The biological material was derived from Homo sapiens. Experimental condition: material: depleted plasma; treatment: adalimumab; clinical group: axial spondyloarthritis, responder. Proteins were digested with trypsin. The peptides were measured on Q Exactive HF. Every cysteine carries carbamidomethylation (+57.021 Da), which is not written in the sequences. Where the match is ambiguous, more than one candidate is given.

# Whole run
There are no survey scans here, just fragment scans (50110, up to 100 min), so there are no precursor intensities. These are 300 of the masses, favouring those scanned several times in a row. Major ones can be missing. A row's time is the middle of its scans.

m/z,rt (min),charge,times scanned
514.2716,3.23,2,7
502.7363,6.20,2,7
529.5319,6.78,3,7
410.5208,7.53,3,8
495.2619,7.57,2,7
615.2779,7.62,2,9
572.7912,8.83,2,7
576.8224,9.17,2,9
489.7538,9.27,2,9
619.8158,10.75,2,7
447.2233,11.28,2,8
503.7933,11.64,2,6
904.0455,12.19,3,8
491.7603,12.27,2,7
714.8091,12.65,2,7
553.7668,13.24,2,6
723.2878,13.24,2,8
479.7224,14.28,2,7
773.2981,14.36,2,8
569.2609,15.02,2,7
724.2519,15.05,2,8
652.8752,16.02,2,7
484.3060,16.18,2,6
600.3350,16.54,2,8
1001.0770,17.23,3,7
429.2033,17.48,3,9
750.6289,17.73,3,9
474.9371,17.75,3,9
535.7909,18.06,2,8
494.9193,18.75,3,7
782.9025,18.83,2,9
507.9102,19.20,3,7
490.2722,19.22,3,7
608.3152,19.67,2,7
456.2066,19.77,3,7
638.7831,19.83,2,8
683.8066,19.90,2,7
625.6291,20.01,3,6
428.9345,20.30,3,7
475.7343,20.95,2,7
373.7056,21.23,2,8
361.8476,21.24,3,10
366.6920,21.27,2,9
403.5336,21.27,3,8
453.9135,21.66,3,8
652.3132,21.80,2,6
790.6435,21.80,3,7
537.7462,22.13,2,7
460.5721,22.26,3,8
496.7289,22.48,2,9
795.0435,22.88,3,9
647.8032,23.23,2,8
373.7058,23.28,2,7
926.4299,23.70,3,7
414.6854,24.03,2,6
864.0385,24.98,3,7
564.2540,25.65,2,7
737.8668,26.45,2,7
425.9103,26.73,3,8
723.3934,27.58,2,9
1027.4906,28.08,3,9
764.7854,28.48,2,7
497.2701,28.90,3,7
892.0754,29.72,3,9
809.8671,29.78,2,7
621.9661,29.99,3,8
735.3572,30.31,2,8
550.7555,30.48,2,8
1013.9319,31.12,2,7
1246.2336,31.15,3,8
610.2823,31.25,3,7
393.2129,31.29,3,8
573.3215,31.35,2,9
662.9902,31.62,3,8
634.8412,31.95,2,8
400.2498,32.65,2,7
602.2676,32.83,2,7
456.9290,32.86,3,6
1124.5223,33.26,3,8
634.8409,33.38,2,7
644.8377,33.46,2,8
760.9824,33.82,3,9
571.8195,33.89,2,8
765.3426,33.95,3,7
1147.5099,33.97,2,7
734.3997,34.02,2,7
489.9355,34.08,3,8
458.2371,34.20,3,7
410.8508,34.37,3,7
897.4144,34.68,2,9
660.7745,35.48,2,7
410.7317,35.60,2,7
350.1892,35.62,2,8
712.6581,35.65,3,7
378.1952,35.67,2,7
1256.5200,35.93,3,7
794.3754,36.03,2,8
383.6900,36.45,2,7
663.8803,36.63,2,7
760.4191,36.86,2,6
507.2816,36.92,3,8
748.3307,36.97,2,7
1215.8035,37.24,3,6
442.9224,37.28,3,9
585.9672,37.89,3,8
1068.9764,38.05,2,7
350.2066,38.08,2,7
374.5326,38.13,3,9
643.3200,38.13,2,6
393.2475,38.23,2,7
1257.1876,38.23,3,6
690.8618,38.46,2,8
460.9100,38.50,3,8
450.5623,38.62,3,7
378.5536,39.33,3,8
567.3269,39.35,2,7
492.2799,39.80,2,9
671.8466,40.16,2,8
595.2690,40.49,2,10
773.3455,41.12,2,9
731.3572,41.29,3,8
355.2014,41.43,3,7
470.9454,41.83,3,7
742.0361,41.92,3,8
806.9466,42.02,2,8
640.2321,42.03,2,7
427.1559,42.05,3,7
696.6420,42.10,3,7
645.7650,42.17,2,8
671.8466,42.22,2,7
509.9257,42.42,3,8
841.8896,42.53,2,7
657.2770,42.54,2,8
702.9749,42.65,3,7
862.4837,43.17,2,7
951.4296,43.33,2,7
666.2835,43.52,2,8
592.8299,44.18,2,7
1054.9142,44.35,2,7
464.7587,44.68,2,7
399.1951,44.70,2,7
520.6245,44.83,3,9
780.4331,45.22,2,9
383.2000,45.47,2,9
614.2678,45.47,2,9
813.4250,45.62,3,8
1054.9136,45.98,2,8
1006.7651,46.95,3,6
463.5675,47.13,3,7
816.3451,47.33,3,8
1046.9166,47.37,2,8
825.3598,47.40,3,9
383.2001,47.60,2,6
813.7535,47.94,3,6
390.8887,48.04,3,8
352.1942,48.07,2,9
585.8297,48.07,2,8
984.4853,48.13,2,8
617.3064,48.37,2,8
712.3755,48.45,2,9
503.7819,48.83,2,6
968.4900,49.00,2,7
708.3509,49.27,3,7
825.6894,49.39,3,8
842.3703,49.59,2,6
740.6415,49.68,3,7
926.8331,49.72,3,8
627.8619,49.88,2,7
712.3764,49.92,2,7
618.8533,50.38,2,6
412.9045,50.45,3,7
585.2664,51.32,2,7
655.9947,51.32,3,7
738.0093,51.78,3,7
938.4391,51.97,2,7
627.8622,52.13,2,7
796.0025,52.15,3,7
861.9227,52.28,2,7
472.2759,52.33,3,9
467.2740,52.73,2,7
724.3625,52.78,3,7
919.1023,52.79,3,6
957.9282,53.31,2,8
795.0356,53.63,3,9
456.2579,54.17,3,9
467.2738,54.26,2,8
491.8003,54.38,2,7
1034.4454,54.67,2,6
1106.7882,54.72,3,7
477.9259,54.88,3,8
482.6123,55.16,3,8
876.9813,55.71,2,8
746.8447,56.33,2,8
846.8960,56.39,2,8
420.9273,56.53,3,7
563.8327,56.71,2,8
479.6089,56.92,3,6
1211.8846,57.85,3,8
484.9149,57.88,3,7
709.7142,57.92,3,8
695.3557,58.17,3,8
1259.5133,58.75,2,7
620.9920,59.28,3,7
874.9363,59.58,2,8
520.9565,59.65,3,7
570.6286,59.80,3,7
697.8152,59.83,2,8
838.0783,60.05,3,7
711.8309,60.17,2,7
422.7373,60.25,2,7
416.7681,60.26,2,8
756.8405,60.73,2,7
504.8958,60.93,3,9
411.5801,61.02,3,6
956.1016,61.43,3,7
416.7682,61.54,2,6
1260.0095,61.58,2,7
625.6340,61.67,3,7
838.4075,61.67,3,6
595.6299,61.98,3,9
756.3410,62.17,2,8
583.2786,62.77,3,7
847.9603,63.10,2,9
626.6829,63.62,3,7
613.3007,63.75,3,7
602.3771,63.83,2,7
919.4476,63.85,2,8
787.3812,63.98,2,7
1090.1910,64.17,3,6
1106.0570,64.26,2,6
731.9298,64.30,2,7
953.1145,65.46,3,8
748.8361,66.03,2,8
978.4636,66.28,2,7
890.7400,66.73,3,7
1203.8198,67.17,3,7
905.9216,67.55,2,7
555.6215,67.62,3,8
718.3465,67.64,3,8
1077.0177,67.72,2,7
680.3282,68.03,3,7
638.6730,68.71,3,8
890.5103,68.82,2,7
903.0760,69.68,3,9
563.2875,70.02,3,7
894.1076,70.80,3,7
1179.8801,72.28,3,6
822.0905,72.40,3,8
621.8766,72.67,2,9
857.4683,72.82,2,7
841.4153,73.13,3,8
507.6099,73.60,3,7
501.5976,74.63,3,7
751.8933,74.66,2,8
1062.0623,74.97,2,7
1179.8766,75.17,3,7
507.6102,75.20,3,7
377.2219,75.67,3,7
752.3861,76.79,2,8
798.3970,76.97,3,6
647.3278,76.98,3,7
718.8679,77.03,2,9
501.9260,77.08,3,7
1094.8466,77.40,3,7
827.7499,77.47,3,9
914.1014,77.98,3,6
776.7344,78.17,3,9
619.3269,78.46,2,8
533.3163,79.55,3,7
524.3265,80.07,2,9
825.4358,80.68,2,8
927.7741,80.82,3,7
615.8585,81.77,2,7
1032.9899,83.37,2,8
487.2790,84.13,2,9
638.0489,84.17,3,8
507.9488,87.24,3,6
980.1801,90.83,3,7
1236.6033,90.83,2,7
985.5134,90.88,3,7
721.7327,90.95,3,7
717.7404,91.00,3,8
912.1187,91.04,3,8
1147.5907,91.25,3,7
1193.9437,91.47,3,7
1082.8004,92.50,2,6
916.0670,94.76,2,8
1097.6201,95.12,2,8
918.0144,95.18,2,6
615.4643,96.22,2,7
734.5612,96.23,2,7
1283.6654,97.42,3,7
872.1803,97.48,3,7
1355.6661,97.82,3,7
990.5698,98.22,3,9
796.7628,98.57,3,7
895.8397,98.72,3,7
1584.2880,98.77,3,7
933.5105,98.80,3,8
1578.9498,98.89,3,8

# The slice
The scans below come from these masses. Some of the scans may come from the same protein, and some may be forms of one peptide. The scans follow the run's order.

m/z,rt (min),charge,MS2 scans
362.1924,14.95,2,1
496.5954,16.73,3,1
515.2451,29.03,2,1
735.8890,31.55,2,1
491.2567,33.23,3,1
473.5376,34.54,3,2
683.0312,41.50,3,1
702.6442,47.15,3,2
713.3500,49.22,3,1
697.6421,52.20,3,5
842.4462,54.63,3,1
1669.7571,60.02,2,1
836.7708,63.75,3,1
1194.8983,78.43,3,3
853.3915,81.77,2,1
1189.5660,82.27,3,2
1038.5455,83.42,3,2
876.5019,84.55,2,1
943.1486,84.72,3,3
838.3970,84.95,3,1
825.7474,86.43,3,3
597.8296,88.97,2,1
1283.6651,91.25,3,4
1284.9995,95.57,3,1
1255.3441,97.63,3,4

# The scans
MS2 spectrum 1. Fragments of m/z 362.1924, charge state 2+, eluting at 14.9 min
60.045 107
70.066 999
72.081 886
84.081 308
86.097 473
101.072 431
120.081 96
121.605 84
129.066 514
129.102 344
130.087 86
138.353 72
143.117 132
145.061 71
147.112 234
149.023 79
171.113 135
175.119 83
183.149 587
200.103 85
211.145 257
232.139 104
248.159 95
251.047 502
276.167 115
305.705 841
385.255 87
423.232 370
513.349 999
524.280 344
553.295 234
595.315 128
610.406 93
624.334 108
Fragment ions:
175.119  y1 +R
276.167  y2 +T
423.232  y3 +F
524.280  y4 +T
595.315  y5 +A
129.066  b2 +GA
200.103  b3 +A
101.072  a2
120.081  imm F
Rank 1: GAATFTR
Confidence: almost certain, 98%
Also possible: none close
From: Alpha-2-macroglobulin (A2M, P01023) (or a close relative)

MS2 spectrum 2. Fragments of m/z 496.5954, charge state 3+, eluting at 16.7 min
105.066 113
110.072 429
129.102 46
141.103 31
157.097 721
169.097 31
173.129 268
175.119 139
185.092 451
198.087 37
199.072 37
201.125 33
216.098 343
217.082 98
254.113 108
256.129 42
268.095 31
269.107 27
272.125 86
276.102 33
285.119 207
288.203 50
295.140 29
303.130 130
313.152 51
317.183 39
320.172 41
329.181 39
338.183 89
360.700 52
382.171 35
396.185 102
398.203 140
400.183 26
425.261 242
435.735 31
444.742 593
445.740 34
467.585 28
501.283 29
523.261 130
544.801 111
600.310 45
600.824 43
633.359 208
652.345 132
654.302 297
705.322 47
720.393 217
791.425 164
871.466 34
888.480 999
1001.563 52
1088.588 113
Fragment ions:
175.119  y1 +R
288.203  y2 +L
425.261  y3 +H
633.359  y5 +HA
317.183  y5^2+
720.393  y6 +S
360.700  y6^2+
791.425  y7 +A
888.480  y8 +P
444.742  y8^2+
1001.563  y9 +L
501.283  y9^2+
1088.588  y10 +S
544.801  y10^2+
652.345  y12^2+ +SQ
467.585  y13^3+ +P
185.092  b2 +SP
272.125  b3 +S
400.183  b4 +Q
435.735  y8-18^2+
254.113  b3-18
382.171  b4-18
523.261  b11-18^2+
157.097  a2
141.103  int PA-28
169.097  int PA
173.129  int SL-28
198.087  int SQ-18
201.125  int SL
216.098  int SQ
256.129  int PAS
285.119  int SQS-18
295.140  int PSQ-18
303.130  int SQS
313.152  int PSQ
329.181  int QSL
110.072  imm H
Rank 1: SPSQSLPASHAHLR
Confidence: almost certain, 99%
Also possible: none close
From: Alpha-2-macroglobulin (A2M, P01023)

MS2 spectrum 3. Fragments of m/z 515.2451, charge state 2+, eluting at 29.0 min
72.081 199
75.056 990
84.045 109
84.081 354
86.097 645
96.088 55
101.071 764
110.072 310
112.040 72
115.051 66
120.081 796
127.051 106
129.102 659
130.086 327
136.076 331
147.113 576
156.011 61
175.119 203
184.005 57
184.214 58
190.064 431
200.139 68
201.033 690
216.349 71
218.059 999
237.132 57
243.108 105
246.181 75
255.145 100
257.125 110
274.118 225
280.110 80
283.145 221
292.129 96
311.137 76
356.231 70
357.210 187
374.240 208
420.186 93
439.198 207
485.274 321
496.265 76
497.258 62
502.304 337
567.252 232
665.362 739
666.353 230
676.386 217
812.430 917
Fragment ions:
147.113  y1 +K
246.181  y2 +V
374.240  y3 +Q
665.362  y5 +YQ
812.430  y6 +F
218.059  b2 +GC
129.102  y1-18
130.086  y1-17
356.231  y3-18
357.210  y3-17
485.274  y4-17
190.064  a2
257.125  int QQ
283.145  int FY-28
292.129  int YQ
311.137  int FY
420.186  int YQQ
439.198  int FYQ
567.252  int FYQQ
72.081  imm V
84.045  imm Q-17
84.081  imm K-17
101.071  imm Q
120.081  imm F
136.076  imm Y
Rank 1: GCFYQQVK
Confidence: almost certain, 99%
Also possible: none close
From: Alpha-2-macroglobulin (A2M, P01023)

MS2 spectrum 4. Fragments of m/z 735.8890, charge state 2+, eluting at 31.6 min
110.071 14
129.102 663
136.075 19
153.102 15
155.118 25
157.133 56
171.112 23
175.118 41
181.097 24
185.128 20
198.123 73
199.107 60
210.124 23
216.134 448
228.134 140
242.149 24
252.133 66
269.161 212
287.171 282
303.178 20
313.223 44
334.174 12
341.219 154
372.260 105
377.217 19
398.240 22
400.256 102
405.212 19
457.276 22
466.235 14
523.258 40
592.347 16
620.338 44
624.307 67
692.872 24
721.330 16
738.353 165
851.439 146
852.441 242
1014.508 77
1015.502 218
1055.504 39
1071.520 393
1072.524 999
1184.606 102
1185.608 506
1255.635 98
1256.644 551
Fragment ions:
175.118  y1 +R
303.178  y2 +Q
466.235  y3 +Y
523.258  y4 +G
624.307  y5 +T
738.353  y6 +N
851.439  y7 +L
1014.508  y8 +Y
1071.520  y9 +G
1184.606  y10 +I
1255.635  y11 +A
216.134  b2 +SK
287.171  b3 +A
400.256  b4 +I
457.276  b5 +G
620.338  b6 +Y
721.330  y6-17
198.123  b2-18
199.107  b2-17
269.161  b3-18
372.260  a4
592.347  a6
242.149  int AIG
313.223  int KAI
334.174  int IGY
405.212  int AIGY
136.075  imm Y
Rank 1: SKAIGYLNTGYQR
Confidence: almost certain, 99%
Also possible: none close
From: Alpha-2-macroglobulin (A2M, P01023)

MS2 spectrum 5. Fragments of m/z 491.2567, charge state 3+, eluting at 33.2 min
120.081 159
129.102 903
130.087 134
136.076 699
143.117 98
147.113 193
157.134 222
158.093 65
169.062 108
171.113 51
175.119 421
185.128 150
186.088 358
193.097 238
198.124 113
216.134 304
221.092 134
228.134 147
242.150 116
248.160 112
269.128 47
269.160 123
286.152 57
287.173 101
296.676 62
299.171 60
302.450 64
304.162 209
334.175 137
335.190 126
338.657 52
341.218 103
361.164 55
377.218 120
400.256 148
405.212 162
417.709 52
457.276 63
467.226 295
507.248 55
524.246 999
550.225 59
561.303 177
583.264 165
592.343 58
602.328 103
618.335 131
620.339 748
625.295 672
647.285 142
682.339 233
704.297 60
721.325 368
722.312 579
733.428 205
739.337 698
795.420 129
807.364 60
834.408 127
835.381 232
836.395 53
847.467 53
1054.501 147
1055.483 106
Against scan 4, the neutral mass is about 0.98 Da heavier. Recurring here: that scan's b2, b3, b4, b5, b6 and y1. Shifted by that mass: scan 4's y2 to 304.162, y3 to 467.226, y4 to 524.246, y5 to 625.295, y6 to 739.337.
Fragment ions:
175.119  y1 +R
304.162  y2 +Q[Deamidated]
467.226  y3 +Y
524.246  y4 +G
625.295  y5 +T
739.337  y6 +N
216.134  b2 +SK
287.173  b3 +A
400.256  b4 +I
457.276  b5 +G
620.339  b6 +Y
733.428  b7 +L
847.467  b8 +N
158.093  y1-17
286.152  y2-18
721.325  y6-18
722.312  y6-17
361.164  y6-18^2+
834.408  y7-18
417.709  y7-18^2+
1054.501  y9-18
1055.483  y9-17
198.124  b2-18
269.160  b3-18
602.328  b6-18
592.343  a6
143.117  int IG-28
157.134  int AI-28
171.113  int IG
185.128  int AI
193.097  int GY-28
221.092  int GY
228.134  int LN
242.150  int AIG
334.175  int IGY
405.212  int AIGY
136.076  imm Y
Rank 1: SKAIGYLNTGYQ[Deamidated]R
Confidence: almost certain, 98%
Also possible: none close
From: Alpha-2-macroglobulin (A2M, P01023)

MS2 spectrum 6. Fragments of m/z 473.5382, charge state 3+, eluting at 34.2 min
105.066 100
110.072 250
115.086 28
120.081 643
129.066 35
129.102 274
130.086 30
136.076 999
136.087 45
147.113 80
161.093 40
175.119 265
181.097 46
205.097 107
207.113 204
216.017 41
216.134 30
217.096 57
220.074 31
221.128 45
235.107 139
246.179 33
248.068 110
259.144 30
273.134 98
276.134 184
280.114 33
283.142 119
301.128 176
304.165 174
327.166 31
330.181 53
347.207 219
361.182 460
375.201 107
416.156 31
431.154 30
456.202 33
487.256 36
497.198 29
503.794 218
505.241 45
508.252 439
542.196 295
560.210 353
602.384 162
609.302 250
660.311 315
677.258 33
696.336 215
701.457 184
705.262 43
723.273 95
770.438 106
Fragment ions:
175.119  y1 +R
304.165  y2 +E
361.182  y3 +G
181.097  y3^2+
508.252  y4 +F
609.302  y5 +T
696.336  y6 +S
301.128  b2 +HY
416.156  b3 +D
560.210  b5 +GS
723.273  b6 +Y
542.196  b5-18
705.262  b6-18
273.134  a2
205.097  int FG
110.072  imm H
120.081  imm F
136.076  imm Y
Rank 1: HYDGSYSTFGER
Confidence: almost certain, 99%
Also possible: none close
From: Alpha-2-macroglobulin (A2M, P01023)

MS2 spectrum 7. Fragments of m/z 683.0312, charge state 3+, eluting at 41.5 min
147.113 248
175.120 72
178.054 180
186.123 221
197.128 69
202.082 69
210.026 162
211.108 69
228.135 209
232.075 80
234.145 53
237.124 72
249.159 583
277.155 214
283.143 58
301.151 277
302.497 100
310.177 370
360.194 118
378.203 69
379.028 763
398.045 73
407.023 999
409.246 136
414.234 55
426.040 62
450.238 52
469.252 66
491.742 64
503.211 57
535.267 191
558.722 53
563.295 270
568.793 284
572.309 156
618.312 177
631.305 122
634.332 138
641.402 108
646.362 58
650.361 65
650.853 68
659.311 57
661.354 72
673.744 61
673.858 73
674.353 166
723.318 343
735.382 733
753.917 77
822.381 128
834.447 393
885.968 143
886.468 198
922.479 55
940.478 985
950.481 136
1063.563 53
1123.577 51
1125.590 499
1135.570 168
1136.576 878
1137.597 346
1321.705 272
Fragment ions:
175.120  y1 +R
535.267  y4 +SIC
634.332  y5 +V
735.382  y6 +T
834.447  y7 +V
1125.590  y10 +PGH
563.295  y10^2+
1321.705  y12 +PV
661.354  y12^2+
753.917  y14^2+ +GK
885.968  y16^2+ +TY
277.155  b2 +LY
378.203  b3 +T
360.194  b3-18
249.159  a2
450.238  int TYGK
886.468  y16^2+ iso1
Rank 1: LYTYGKPVPGHVTVSICR
Confidence: almost certain, 99%
Also possible: none close
From: Alpha-2-macroglobulin (A2M, P01023)

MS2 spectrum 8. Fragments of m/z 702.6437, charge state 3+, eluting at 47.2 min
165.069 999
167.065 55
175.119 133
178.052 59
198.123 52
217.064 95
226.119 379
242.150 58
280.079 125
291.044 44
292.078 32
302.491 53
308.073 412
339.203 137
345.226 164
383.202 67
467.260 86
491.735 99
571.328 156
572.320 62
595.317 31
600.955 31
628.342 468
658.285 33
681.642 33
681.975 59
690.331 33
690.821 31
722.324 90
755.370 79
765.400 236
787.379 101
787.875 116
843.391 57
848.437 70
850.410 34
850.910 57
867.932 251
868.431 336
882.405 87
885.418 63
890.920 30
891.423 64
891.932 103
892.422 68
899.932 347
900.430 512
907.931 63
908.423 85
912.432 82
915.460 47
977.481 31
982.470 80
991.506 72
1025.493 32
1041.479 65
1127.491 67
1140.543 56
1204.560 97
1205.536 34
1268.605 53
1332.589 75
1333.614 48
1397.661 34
Fragment ions:
175.119  y1 +R
345.226  y3 +GL
571.328  y5 +PE
628.342  y6 +G
765.400  y7 +H
383.202  y7^2+
912.432  y8 +M[Oxidation]
1041.479  y9 +E
1204.560  y10 +Y
1332.589  y11 +Q
787.379  y13^2+ +LQ
899.932  y15^2+ +PQ
308.073  b2 +M[Oxidation]C
848.437  y8-64
977.481  y9-64
1140.543  y10-64
1268.605  y11-64
658.285  y11-17^2+
722.324  y12-17^2+
867.932  y15-64^2+
890.920  y15-18^2+
891.423  y15-17^2+
280.079  a2
339.203  int PQL
467.260  int PQLQ
595.317  int PQLQQ
787.875  y13^2+ iso1
868.431  y15-64^2+ iso1
891.932  y15-17^2+ iso1
900.430  y15^2+ iso1
Rank 1: M[Oxidation]CPQLQQYEM[Oxidation]HGPEGLR
Confidence: almost certain, 99%
Also possible: none close
From: Alpha-2-macroglobulin (A2M, P01023)

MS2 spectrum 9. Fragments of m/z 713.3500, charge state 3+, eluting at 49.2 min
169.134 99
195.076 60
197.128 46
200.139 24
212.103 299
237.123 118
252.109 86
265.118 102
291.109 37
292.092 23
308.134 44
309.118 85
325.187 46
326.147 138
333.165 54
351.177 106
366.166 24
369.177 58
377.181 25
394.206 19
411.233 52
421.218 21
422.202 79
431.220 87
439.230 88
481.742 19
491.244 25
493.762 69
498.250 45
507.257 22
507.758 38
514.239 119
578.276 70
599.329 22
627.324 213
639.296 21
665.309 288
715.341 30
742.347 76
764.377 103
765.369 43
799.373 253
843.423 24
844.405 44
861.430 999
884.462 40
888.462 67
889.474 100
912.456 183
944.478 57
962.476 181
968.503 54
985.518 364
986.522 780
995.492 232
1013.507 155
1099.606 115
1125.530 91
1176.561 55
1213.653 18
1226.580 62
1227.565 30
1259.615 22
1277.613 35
Fragment ions:
491.244  y4
578.276  y5 +S
665.309  y6 +S
764.377  y7 +V
861.430  y8 +P
431.220  y8^2+
962.476  y9 +T
481.742  y9^2+
1125.530  y10 +Y
1226.580  y11 +T
252.109  b2 +HN
351.177  b3 +V
514.239  b4 +Y
627.324  b5 +I
742.347  b6 +N[Deamidated]
799.373  b7 +G
912.456  b8 +I
1013.507  b9 +T
507.257  b9^2+
1176.561  b10 +Y
1277.613  b11 +T
237.123  y4-18^2+
843.423  y8-18
844.405  y8-17
333.165  b3-18
995.492  b9-18
498.250  b9-18^2+
1259.615  b11-18
599.329  a5
884.462  a8
169.134  int PV-28
197.128  int PV
265.118  int TY
366.166  int TYT
377.181  int NVY
Rank 1: HNVYIN[Deamidated]GITYTPVSSTNEK
Confidence: almost certain, 99%
Also possible: none close
From: Alpha-2-macroglobulin (A2M, P01023)

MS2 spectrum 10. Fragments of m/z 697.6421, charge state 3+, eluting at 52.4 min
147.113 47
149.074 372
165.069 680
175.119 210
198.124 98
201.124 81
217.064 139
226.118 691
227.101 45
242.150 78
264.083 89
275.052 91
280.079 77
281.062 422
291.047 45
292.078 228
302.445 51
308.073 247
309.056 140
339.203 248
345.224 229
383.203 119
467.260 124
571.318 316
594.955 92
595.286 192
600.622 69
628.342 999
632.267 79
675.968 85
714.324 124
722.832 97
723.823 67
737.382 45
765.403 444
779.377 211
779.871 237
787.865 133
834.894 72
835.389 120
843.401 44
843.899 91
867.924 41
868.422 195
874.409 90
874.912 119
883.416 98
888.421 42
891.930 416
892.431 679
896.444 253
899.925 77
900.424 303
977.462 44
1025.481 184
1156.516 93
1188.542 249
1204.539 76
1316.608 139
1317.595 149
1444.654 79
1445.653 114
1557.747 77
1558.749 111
Relative to scan 8, the neutral mass is about 15.00 Da lighter. Recurring here: scan 8's b2, y1, y3, y5, y6, y7 and y7^2+. Shifted by that mass, divided by the ion's charge: scan 8's y15^2+ to 892.431.
Fragment ions:
175.119  y1 +R
345.224  y3 +GL
571.318  y5 +PE
628.342  y6 +G
765.403  y7 +H
383.203  y7^2+
896.444  y8 +M
1025.481  y9 +E
1188.542  y10 +Y
1316.608  y11 +Q
1444.654  y12 +Q
722.832  y12^2+
1557.747  y13 +L
779.377  y13^2+
843.899  y14^2+ +Q[Deamidated]
892.431  y15^2+ +P
595.286  y15^3+
308.073  b2 +M[Oxidation]C
714.324  y12-17^2+
834.894  y14-18^2+
835.389  y14-17^2+
883.416  y15-18^2+
280.079  a2
227.101  int PQ[Deamidated]
242.150  int LQ
1445.653  y12 iso1
1558.749  y13 iso1
Rank 1: M[Oxidation]CPQ[Deamidated]LQQYEMHGPEGLR
Confidence: more likely than not, 70%
Also possible: M[Oxidation]CPQLQQYEMHGPEGLR isolated at M+1 [less likely, 15%]; MCP[Oxidation]Q[Deamidated]LQQYEMHGPEGLR [less likely, 5%]
From: Alpha-2-macroglobulin (A2M, P01023)

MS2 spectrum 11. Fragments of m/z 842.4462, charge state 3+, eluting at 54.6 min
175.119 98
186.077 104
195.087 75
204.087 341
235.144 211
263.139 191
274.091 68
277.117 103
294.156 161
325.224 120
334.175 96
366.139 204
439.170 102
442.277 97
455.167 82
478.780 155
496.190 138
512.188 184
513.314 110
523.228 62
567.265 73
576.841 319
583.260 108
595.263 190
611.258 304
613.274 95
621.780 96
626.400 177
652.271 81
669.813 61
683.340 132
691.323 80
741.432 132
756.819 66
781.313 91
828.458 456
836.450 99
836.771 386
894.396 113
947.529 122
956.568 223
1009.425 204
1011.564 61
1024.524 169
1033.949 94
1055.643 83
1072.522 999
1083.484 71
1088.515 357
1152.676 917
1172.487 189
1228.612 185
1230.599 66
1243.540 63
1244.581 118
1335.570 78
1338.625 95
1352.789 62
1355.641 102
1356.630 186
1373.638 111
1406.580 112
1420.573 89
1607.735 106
Fragment ions:
175.119  y1 +R
442.277  y4 +PVA
513.314  y5 +A
626.400  y6 +I
741.432  y7 +D
828.458  y8 +S
478.780  y9^2+ +K
1152.676  y11 +PV
576.841  y11^2+
1352.789  y13 +SI
947.529  y18^2+
1243.540  b11-17
621.780  b11-18^2+
1355.641  b12-18
1356.630  b12-17
836.771  p-17^3+
325.224  int PVK
Rank 1: QEDMKGHFSISIPVKSDIAPVAR
Confidence: almost certain, 99%
Also possible: none close
From: Alpha-2-macroglobulin (A2M, P01023)

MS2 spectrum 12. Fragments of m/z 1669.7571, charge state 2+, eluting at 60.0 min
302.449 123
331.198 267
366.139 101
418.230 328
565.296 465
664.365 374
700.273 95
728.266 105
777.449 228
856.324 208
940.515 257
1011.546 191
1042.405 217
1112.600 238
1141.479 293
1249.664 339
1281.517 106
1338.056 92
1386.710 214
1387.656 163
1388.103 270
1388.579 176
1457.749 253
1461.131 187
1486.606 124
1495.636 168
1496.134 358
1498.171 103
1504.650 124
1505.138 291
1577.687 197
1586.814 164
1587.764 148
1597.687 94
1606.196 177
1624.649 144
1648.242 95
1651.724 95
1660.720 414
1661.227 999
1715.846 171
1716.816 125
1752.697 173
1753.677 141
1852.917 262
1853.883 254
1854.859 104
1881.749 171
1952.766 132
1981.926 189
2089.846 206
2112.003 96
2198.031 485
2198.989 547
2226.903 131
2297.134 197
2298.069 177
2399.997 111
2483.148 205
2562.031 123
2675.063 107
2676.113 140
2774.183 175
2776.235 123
Fragment ions:
331.198  y3 +PSK
418.230  y4 +S
565.296  y5 +F
664.365  y6 +V
777.449  y7 +L
940.515  y8 +Y
1011.546  y9 +A
1112.600  y10 +T
1249.664  y11 +H
1386.710  y12 +H
1457.749  y13 +A
1586.814  y14 +E
1715.846  y15 +E
1852.917  y16 +H
1981.926  y17 +E
2198.031  y19 +SE
2483.148  y21 +WV
1387.656  y23^2+ +YQ
1577.687  y26^2+ +CYG
728.266  b6
856.324  b7 +Q
1042.405  b8 +W
1141.479  b9 +V
1486.606  b12 +SEE
1752.697  b14 +HE
1881.749  b15 +E
1952.766  b16 +A
2089.846  b17 +H
2226.903  b18 +H
2562.031  b21 +TAY
1281.517  b21^2+
1338.056  b22^2+ +L
2774.183  b23 +V
1461.131  b24^2+ +F
1504.650  b25^2+ +S
1495.636  b25-18^2+
1496.134  b25-17^2+
700.273  a6
1660.720  p-18^2+
1661.227  p-17^2+
Rank 1: SPCYGYQWVSEEHEEAHHTAYLVFSPSK
Confidence: highly likely, 90%
Also possible: none close
From: Alpha-2-macroglobulin (A2M, P01023)

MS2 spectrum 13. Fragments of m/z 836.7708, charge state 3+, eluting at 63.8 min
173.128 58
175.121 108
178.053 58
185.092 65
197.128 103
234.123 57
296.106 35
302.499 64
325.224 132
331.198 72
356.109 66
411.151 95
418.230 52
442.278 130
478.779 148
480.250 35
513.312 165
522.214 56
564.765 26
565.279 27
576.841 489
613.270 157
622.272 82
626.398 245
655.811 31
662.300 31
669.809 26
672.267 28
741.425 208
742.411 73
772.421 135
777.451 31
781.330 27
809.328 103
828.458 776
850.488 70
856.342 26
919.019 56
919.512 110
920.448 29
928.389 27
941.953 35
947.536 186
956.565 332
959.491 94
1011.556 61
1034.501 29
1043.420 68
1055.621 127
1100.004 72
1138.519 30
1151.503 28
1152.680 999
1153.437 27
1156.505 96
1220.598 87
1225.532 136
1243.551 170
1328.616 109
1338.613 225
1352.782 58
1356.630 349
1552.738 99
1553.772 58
Compared with scan 11, this peptide measures about 17.03 Da lighter. Recurring here: that scan's y6, y7, y8, y9^2+, y11, y11^2+, y13 and y18^2+.
Fragment ions:
175.121  y1 +R
442.278  y4 +PVA
513.312  y5 +A
626.398  y6 +I
741.425  y7 +D
828.458  y8 +S
956.565  y9 +K
478.779  y9^2+
1055.621  y10 +V
1152.680  y11 +P
576.841  y11^2+
1352.782  y13 +SI
850.488  y16^2+ +FSI
919.019  y17^2+ +H
947.536  y18^2+ +G
356.109  b3 +[Gln->pyro-Glu]-QED
672.267  b6 +MKG
809.328  b7 +H
1043.420  b9 +FS
522.214  b9^2+
1156.505  b10 +I
1243.551  b11 +S
622.272  b11^2+
1356.630  b12 +I
1552.738  b14 +PV
941.953  b17^2+ +KSD
1138.519  b10-18
1225.532  b11-18
613.270  b11-18^2+
1338.613  b12-18
669.809  b12-18^2+
781.330  a7
197.128  int PV
325.224  int PVK
Rank 1: [Gln->pyro-Glu]-QEDMKGHFSISIPVKSDIAPVAR
Confidence: almost certain, 99%
Also possible: none close
From: Alpha-2-macroglobulin (A2M, P01023)

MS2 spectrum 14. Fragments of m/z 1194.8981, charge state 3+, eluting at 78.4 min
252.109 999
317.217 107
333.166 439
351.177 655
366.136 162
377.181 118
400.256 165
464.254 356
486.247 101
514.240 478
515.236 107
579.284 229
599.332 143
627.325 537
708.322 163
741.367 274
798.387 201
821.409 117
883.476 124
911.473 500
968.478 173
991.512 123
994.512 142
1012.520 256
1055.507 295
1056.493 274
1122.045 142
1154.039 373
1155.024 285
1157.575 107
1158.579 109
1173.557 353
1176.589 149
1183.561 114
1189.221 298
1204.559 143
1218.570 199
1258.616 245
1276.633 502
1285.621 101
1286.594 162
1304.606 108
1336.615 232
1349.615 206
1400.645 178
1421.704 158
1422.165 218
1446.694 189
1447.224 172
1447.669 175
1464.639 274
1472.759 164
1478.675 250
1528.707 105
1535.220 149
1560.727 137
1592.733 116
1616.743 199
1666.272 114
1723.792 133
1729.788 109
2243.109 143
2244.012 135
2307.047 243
Relative to scan 9, the neutral mass is about 1444.64 Da heavier. Recurring here: that scan's b2, b3, b4 and b5.
Fragment ions:
317.217  y3 +GLK
464.254  y4 +M[Oxidation]
579.284  y5 +D
708.322  y6 +E
821.409  y7 +L
968.478  y8 +F
1055.507  y9 +S
1218.570  y10 +Y
1349.615  y11 +M
1464.639  y12 +D
1592.733  y13 +K
2307.047  y20
1154.039  y20^2+
1204.559  y21^2+ +T
1336.615  y23^2+ +TY
1478.675  y26^2+ +NGI
1535.220  y27^2+ +I
1616.743  y28^2+ +Y
252.109  b2 +HN
351.177  b3 +V
514.240  b4 +Y
627.325  b5 +I
741.367  b6 +N
798.387  b7 +G
911.473  b8 +I
1012.520  b9 +T
1276.633  b11 +YT
1472.759  b13 +PV
400.256  y4-64
991.512  y9-64
1400.645  y12-64
1304.606  y23-64^2+
333.166  b3-18
994.512  b9-18
1157.575  b10-18
1258.616  b11-18
486.247  a4
599.332  a5
883.476  a8
1173.557  p-64^3+
1189.221  p-17^3+
377.181  int NVY
1158.579  b10-18 iso1
Rank 1: HNVYINGITYTPVSSTNEKDMYSFLEDM[Oxidation]GLK
Confidence: almost certain, 99%
Also possible: none close
From: Alpha-2-macroglobulin (A2M, P01023)

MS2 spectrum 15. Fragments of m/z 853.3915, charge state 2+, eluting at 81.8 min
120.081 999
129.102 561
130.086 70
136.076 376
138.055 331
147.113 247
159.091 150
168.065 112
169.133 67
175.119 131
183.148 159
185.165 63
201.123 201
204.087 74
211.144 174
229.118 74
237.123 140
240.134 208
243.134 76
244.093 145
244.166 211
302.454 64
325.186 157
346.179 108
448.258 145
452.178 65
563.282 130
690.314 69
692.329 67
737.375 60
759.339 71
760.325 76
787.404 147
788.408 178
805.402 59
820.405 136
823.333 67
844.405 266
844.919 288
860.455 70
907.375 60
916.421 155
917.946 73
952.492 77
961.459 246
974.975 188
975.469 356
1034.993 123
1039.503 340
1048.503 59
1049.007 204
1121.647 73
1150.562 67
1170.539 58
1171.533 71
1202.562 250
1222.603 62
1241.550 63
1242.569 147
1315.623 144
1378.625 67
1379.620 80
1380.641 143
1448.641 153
Fragment ions:
147.113  y1 +K
448.258  y4 +MGL
563.282  y5 +D
692.329  y6 +E
805.402  y7 +L
952.492  y8 +F
1039.503  y9 +S
1202.562  y10 +Y
1448.641  y12 +DM
129.102  y1-18
130.086  y1-17
787.404  y7-18
1315.623  y11-18
240.134  b2-18
844.405  p-18^2+
120.081  imm F
136.076  imm Y
Rank 1: EKDMYSFLEDMGLK
Confidence: almost certain, 99%
Also possible: none close
From: Alpha-2-macroglobulin (A2M, P01023)

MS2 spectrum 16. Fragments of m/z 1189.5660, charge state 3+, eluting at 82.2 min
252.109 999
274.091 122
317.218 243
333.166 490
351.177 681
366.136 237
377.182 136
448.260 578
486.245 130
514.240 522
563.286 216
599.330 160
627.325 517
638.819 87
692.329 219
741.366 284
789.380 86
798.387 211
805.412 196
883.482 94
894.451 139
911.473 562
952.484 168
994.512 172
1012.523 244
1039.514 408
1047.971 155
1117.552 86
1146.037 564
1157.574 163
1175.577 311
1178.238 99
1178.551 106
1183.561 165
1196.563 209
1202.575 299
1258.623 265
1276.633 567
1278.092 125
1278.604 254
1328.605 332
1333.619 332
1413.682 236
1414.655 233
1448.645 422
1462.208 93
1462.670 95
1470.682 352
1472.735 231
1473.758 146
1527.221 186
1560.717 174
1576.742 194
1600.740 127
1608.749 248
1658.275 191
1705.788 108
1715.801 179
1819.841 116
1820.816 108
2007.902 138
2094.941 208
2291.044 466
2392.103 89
Relative to scan 14, the neutral mass is about 16.00 Da lighter. Recurring here: that scan's b5, b6, b7, b8, b9, b11, b13 and y3. Moved by the same mass: scan 14's y4 to 448.260, y5 to 563.286, y6 to 692.329, y7 to 805.412, y8 to 952.484.
Fragment ions:
317.218  y3 +GLK
448.260  y4 +M
563.286  y5 +D
692.329  y6 +E
805.412  y7 +L
952.484  y8 +F
1039.514  y9 +S
1202.575  y10 +Y
1333.619  y11 +M
1448.645  y12 +D
1576.742  y13 +K
1705.788  y14 +E
1819.841  y15 +N
2007.902  y17 +ST
2094.941  y18 +S
1047.971  y18^2+
2291.044  y20 +PV
1146.037  y20^2+
2392.103  y21 +T
1196.563  y21^2+
1278.092  y22^2+ +Y
1328.605  y23^2+ +T
1413.682  y25^2+ +GI
1470.682  y26^2+ +N
1527.221  y27^2+ +I
1608.749  y28^2+ +Y
1658.275  y29^2+ +V
252.109  b2 +HN
351.177  b3 +V
514.240  b4 +Y
627.325  b5 +I
741.366  b6 +N
798.387  b7 +G
911.473  b8 +I
1012.523  b9 +T
1175.577  b10 +Y
1276.633  b11 +T
638.819  b11^2+
1472.735  b13 +PV
1117.552  b20^2+
333.166  b3-18
894.451  b8-17
994.512  b9-18
1157.574  b10-18
1258.623  b11-18
486.245  a4
599.330  a5
883.482  a8
1183.561  p-18^3+
377.182  int NVY
1278.604  y22^2+ iso1
Rank 1: HNVYINGITYTPVSSTNEKDMYSFLEDMGLK
Confidence: almost certain, 99%
Also possible: none close
From: Alpha-2-macroglobulin (A2M, P01023)

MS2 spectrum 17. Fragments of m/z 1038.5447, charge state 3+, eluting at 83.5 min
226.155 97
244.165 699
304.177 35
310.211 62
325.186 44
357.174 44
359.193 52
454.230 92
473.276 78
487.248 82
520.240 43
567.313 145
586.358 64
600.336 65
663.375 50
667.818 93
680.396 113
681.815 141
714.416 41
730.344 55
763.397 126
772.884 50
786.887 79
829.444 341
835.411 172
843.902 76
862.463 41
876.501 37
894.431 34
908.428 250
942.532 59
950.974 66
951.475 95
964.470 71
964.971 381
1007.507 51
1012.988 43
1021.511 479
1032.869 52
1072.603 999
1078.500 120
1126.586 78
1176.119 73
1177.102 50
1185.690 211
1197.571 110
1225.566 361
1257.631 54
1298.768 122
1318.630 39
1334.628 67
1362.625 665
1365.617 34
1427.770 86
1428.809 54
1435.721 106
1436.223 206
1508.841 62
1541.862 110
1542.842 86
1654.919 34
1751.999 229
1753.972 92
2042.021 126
Fragment ions:
244.165  y2 +PK
359.193  y3 +D
487.248  y4 +Q
600.336  y5 +I
763.397  y6 +Y
862.463  y7 +V
1072.603  y9 +PL
1185.690  y10 +I
1298.768  y11 +L
714.416  y12^2+ +E
1541.862  y13 +N
1751.999  y15 +PL
876.501  y15^2+
304.177  b2 +FR
835.411  b7
1078.500  b9 +EN
1225.566  b10 +F
1362.625  b11 +H
681.815  b11^2+
730.344  b12^2+ +P
786.887  b13^2+ +L
843.902  b14^2+ +N
908.428  b15^2+ +E
964.971  b16^2+ +L
2042.021  b17 +I
1021.511  b17^2+
1126.586  b19^2+ +PL
1176.119  b20^2+ +V
1257.631  b21^2+ +Y
1435.721  b24^2+ +IQD
226.155  y2-18
1012.988  b17-17^2+
1197.571  a10
1334.628  a11
1032.869  p-17^3+
310.211  int PLV
325.186  int PLN
357.174  int LNE
454.230  int PLNE
473.276  int PLVY
520.240  int YIQD
567.313  int PLNEL
586.358  int PLVYI
680.396  int PLNELI
1436.223  b24^2+ iso1
Rank 1: FRVVSMDENFHPLNELIPLVYIQDPK
Confidence: almost certain, 99%
Also possible: none close
From: Alpha-2-macroglobulin (A2M, P01023)

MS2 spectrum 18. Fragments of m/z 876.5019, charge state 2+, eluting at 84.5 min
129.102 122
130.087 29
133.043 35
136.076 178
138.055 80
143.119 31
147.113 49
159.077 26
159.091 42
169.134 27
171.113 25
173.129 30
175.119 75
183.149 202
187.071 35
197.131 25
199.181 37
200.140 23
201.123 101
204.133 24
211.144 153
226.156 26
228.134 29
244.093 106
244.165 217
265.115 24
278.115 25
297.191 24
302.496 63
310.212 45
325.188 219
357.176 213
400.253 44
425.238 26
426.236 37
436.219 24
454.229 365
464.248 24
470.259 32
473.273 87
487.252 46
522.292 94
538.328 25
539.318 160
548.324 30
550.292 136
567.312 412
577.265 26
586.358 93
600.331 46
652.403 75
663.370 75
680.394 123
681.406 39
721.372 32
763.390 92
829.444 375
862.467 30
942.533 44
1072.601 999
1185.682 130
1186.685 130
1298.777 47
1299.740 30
Compared with scan 17, this peptide measures about 1361.62 Da lighter. Recurring here: scan 17's y2, y4, y5, y6, y7, y9, y10 and y11. Moved by the same mass: scan 17's b17 to 680.394 (b6 here).
Fragment ions:
147.113  y1 +K
244.165  y2 +P
487.252  y4 +QD
600.331  y5 +I
763.390  y6 +Y
862.467  y7 +V
1072.601  y9 +PL
1185.682  y10 +I
1298.777  y11 +L
211.144  b2 +PL
325.188  b3 +N
454.229  b4 +E
567.312  b5 +L
680.394  b6 +I
129.102  y1-18
130.087  y1-17
226.156  y2-18
436.219  b4-18
550.292  b5-17
663.370  b6-17
183.149  a2
297.191  a3
426.236  a4
539.318  a5
652.403  a6
200.140  int LN-28
228.134  int LN
244.093  int NE
310.212  int PLV
357.176  int LNE
470.259  int LNEL
473.273  int PLVY
586.358  int PLVYI
136.076  imm Y
1186.685  y10 iso1
Rank 1: PLNELIPLVYIQDPK
Confidence: almost certain, 99%
Also possible: none close
From: Alpha-2-macroglobulin (A2M, P01023)

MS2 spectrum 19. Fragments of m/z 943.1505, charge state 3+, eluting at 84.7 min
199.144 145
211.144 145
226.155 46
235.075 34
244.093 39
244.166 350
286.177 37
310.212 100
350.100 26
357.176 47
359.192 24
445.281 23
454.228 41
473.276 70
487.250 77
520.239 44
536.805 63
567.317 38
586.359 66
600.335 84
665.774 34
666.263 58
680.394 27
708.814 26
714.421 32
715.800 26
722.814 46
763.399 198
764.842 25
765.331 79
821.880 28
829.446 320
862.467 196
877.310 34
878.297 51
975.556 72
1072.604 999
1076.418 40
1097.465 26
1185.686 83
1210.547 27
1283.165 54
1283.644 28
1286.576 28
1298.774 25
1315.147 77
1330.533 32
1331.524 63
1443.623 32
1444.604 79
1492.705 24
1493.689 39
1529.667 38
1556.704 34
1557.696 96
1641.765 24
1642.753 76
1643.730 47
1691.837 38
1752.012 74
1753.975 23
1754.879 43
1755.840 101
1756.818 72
Compared with scan 17, this peptide measures about 286.18 Da lighter. Shared peaks include that scan's y5, y6, y7, y9, y10, y11, y12^2+ and y15. Moved by the same mass, divided by the ion's charge: scan 17's b15^2+ to 765.331 (b13^2+ here), b16^2+ to 821.880 (b14^2+ here), b17 to 1755.840 (b15 here).
Fragment ions:
244.166  y2 +PK
359.192  y3 +D
487.250  y4 +Q
600.335  y5 +I
763.399  y6 +Y
862.467  y7 +V
975.556  y8 +L
1072.604  y9 +P
536.805  y9^2+
1185.686  y10 +I
1298.774  y11 +L
714.421  y12^2+ +E
1752.012  y15 +PLN
1315.147  y22^2+
199.144  b2 +VV
286.177  b3 +S
1286.576  b11
1529.667  b13 +NE
765.331  b13^2+
1642.753  b14 +L
821.880  b14^2+
1755.840  b15 +I
226.155  y2-18
1691.837  b15-64
1283.644  b22-18^2+
211.144  int PL
235.075  int SM[Oxidation]
244.093  int NE
310.212  int PLV
350.100  int SM[Oxidation]D
357.176  int LNE
454.228  int PLNE
473.276  int PLVY
520.239  int YIQD
567.317  int PLNEL
586.359  int PLVYI
680.394  int PLNELI
Rank 1: VVSM[Oxidation]DEN[Deamidated]FHPLNELIPLVYIQDPK
Confidence: highly likely, 90%
Also possible: none close
From: Alpha-2-macroglobulin (A2M, P01023)

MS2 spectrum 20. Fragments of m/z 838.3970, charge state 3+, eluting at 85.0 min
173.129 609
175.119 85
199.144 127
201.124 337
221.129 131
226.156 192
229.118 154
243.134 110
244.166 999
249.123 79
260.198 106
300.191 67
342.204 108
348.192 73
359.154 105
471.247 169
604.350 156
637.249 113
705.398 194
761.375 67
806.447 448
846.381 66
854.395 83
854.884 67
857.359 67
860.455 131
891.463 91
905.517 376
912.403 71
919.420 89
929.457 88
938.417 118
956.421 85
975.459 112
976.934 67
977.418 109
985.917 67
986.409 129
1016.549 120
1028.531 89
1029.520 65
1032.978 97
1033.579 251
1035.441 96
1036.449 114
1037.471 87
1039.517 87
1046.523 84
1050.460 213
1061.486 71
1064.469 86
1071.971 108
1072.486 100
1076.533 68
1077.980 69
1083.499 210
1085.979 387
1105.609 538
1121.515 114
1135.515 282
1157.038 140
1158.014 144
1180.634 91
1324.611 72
Fragment ions:
244.166  y2 +PK
1028.531  y9
854.395  y15^2+
975.459  y17^2+ +LE
1032.978  y18^2+ +D
1083.499  y19^2+ +T
1157.038  y20^2+ +F
201.124  b2 +SL
348.192  b3 +F
976.934  b17^2+
1050.460  b18^2+ +F
1085.979  b19^2+ +A
1135.515  b20^2+ +V
226.156  y2-18
173.129  a2
Rank 1: SLFTDLEAENDVLHCVAFAVPK + a potassium ion in place of a proton (+37.956 Da) (site open)
Confidence: highly likely, 90%
Also possible: none close
From: Alpha-2-macroglobulin (A2M, P01023)

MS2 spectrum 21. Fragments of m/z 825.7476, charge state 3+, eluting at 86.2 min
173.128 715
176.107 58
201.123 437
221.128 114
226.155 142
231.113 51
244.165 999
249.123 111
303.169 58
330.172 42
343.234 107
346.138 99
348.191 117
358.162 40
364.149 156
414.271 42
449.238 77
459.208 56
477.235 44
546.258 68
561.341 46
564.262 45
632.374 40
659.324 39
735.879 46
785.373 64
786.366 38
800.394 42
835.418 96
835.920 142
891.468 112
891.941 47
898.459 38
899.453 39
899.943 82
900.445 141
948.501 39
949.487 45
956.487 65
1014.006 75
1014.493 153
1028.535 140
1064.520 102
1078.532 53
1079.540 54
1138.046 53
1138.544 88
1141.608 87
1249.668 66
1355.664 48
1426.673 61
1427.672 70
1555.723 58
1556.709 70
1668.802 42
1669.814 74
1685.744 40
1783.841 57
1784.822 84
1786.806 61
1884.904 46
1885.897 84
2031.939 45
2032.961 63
Against scan 20, the neutral mass is about 37.95 Da lighter. Shared peaks include scan 20's b2, b3, y2 and y9. Moved by the same mass, divided by the ion's charge: scan 20's y15^2+ to 835.418, y17^2+ to 956.487, y18^2+ to 1014.006, y19^2+ to 1064.520, y20^2+ to 1138.046.
Fragment ions:
244.165  y2 +PK
343.234  y3 +V
414.271  y4 +A
561.341  y5 +F
632.374  y6 +A
891.468  y8 +CV
1028.535  y9 +H
1141.608  y10 +L
1669.814  y15
835.418  y15^2+
899.943  y16^2+ +E
956.487  y17^2+ +L
1014.006  y18^2+ +D
1064.520  y19^2+ +T
1138.046  y20^2+ +F
201.123  b2 +SL
348.191  b3 +F
449.238  b4 +T
564.262  b5 +D
226.155  y2-18
546.258  b5-18
173.128  a2
221.128  int FT-28
231.113  int FT-18
249.123  int FT
346.138  int FTD-18
358.162  int DLE
364.149  int FTD
459.208  int TDLE
477.235  int LFTD
835.920  y15^2+ iso1
900.445  y16^2+ iso1
1138.544  y20^2+ iso1
Rank 1: SLFTDLEAENDVLHCVAFAVPK
Confidence: almost certain, 99%
Also possible: none close
From: Alpha-2-macroglobulin (A2M, P01023)

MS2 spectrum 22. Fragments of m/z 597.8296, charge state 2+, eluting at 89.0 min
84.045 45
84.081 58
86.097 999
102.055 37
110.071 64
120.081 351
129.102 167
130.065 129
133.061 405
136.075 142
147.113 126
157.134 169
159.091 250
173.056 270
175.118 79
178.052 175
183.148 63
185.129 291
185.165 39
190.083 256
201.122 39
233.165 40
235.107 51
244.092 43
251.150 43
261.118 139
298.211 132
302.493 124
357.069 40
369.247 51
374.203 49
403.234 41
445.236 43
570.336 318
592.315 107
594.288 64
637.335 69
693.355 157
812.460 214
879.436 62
Fragment ions:
133.061  y1 +N
190.083  y2 +G
261.118  y3 +A
374.203  y4 +L
445.236  y5 +A
592.315  y6 +F
185.129  b2 +AL
298.211  b3 +L
369.247  b4 +A
173.056  y2-17
244.092  y3-17
157.134  a2
235.107  int AY
403.234  int AFAL
86.097  imm L/I
120.081  imm F
136.075  imm Y
Rank 1: ALLAYAFALAGN
Confidence: almost certain, 99%
Also possible: none close
From: Alpha-2-macroglobulin (A2M, P01023)

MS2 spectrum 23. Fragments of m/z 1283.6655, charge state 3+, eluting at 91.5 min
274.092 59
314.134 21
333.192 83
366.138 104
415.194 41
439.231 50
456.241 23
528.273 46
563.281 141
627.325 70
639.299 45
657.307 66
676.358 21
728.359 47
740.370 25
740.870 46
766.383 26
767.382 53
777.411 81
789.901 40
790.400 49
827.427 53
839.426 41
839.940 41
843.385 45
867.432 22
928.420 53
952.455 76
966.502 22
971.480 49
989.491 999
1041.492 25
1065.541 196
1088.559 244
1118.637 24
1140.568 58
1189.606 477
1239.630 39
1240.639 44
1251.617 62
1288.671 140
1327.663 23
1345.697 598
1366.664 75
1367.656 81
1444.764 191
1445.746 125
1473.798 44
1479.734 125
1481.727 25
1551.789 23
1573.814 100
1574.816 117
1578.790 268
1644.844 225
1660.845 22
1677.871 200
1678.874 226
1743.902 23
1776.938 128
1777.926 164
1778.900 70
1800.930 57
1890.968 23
Fragment ions:
333.192  y2 +WK
563.281  y4 +TE
676.358  y5 +I
777.411  y6 +T
989.491  y8 +PD
1088.559  y9 +V
1189.606  y10 +T
1288.671  y11 +V
1345.697  y12 +G
1444.764  y13 +V
1573.814  y14 +E
1644.844  y15 +A
1743.902  y16 +V
1800.930  y17 +G
439.231  b3 +KYF
766.383  b6 +PET
952.455  b7 +W
1065.541  b8 +I
1251.617  b9 +W
1366.664  b10 +D
1479.734  b11 +L
740.370  b11^2+
1578.790  b12 +V
789.901  b12^2+
1677.871  b13 +V
839.426  b13^2+
1776.938  b14 +V
1890.968  b15 +N
971.480  y8-18
1327.663  y12-18
1660.845  b13-17
314.134  int PDT
415.194  int IWD
657.307  int PDTITE
790.400  b12^2+ iso1
1367.656  b10 iso1
1574.816  y14 iso1
1678.874  b13 iso1
Rank 1: KYFPETWIWDLVVVNSAGVAEVGVTVPDTITEWK
Confidence: almost certain, 99%
Also possible: none close
From: Alpha-2-macroglobulin (A2M, P01023)

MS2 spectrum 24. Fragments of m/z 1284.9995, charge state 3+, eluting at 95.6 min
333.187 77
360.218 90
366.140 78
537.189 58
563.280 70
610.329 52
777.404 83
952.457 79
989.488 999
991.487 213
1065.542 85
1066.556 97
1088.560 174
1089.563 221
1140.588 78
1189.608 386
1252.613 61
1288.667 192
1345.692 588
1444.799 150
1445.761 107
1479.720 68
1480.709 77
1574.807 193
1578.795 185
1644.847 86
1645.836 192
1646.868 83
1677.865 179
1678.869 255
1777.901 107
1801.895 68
Fragment ions: nothing assigned
Rank 1: no confident match

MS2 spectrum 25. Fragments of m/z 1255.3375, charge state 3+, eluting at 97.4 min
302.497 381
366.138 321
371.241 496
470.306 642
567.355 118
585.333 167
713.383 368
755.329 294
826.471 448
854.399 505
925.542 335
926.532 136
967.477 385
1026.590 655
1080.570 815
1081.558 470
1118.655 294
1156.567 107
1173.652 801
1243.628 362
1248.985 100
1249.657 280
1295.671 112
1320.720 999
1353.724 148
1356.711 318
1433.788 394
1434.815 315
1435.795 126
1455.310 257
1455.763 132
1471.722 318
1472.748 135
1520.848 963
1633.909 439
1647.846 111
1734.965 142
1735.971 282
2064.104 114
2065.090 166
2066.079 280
Fragment ions:
371.241  y3 +PVR
470.306  y4 +V
585.333  y5 +D
713.383  y6 +Q
826.471  y7 +L
925.542  y8 +V
1026.590  y9 +T
1173.652  y10 +F
1320.720  y11 +F
1433.788  y12 +L
1520.848  y13 +S
1633.909  y14 +L
1734.965  y15 +T
2065.090  y18 +SN[Deamidated]Q
1455.310  y25^2+
755.329  b7
854.399  b8 +V
967.477  b9 +L
1080.570  b10 +I
1243.628  b11 +Y
1356.711  b12 +L
1471.722  b13 +D
1295.671  b23^2+
1248.985  p-18^3+
1735.971  y15 iso1
2066.079  y18 iso1
Rank 1: TEVSSNHVLIYLDKVSN[Deamidated]QTLSLFFTVLQDVPVR isolated at M+1
Confidence: more likely than not, 70%
Also possible: TEVSSNHVLIYLDKVSNQ[Deamidated]TLSLFFTVLQDVPVR isolated at M+1 [less likely, 15%]
From: Alpha-2-macroglobulin (A2M, P01023)

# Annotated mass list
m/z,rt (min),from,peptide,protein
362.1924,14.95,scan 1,GAATFTR,A2M (or a close relative)
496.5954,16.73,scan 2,SPSQSLPASHAHLR,A2M
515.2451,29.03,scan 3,GCFYQQVK,A2M
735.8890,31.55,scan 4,SKAIGYLNTGYQR,A2M
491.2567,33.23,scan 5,SKAIGYLNTGYQ[Deamidated]R,A2M
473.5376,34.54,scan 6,HYDGSYSTFGER,A2M
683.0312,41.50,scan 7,LYTYGKPVPGHVTVSICR,A2M
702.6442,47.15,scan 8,M[Oxidation]CPQLQQYEM[Oxidation]HGPEGLR,A2M
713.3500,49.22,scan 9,HNVYIN[Deamidated]GITYTPVSSTNEK,A2M
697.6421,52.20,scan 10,M[Oxidation]CPQ[Deamidated]LQQYEMHGPEGLR (modification uncertain),A2M
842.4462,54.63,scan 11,QEDMKGHFSISIPVKSDIAPVAR,A2M
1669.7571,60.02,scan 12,SPCYGYQWVSEEHEEAHHTAYLVFSPSK,A2M
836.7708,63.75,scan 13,[Gln->pyro-Glu]-QEDMKGHFSISIPVKSDIAPVAR,A2M
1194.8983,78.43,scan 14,HNVYINGITYTPVSSTNEKDMYSFLEDM[Oxidation]GLK,A2M
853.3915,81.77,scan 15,EKDMYSFLEDMGLK,A2M
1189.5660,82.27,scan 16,HNVYINGITYTPVSSTNEKDMYSFLEDMGLK,A2M
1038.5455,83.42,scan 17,FRVVSMDENFHPLNELIPLVYIQDPK,A2M
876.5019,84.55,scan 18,PLNELIPLVYIQDPK,A2M
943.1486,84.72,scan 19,VVSM[Oxidation]DEN[Deamidated]FHPLNELIPLVYIQDPK,A2M
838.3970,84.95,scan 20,SLFTDLEAENDVLHCVAFAVPK with a potassium ion in place of a proton (+37.956 Da) (unlocalised),A2M
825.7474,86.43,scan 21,SLFTDLEAENDVLHCVAFAVPK,A2M
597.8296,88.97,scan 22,ALLAYAFALAGN,A2M
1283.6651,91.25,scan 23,KYFPETWIWDLVVVNSAGVAEVGVTVPDTITEWK,A2M
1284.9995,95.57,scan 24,unassigned,-
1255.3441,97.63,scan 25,TEVSSNHVLIYLDKVSN[Deamidated]QTLSLFFTVLQDVPVR isolated at M+1 (uncertain),A2M

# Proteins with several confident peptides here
- Scans 1, 2, 3, 4, 5, 6, 7, 8, 9, 10, 11, 12, 13, 14, 15, 16, 17, 18, 19, 20, 21, 22, 23 and 25: 19 peptides of Alpha-2-macroglobulin (A2M, P01023). These scans cover residues 72-93, 146-171, 253-270, 298-305, 429-456, 517-539, 573-586, 646-676, 688-704, 733-766, 1002-1014, 1020-1031, 1148-1159, 1265-1271 and 1408-1440 of its 1474 residues. 1 of the peptides could also come from a close relative.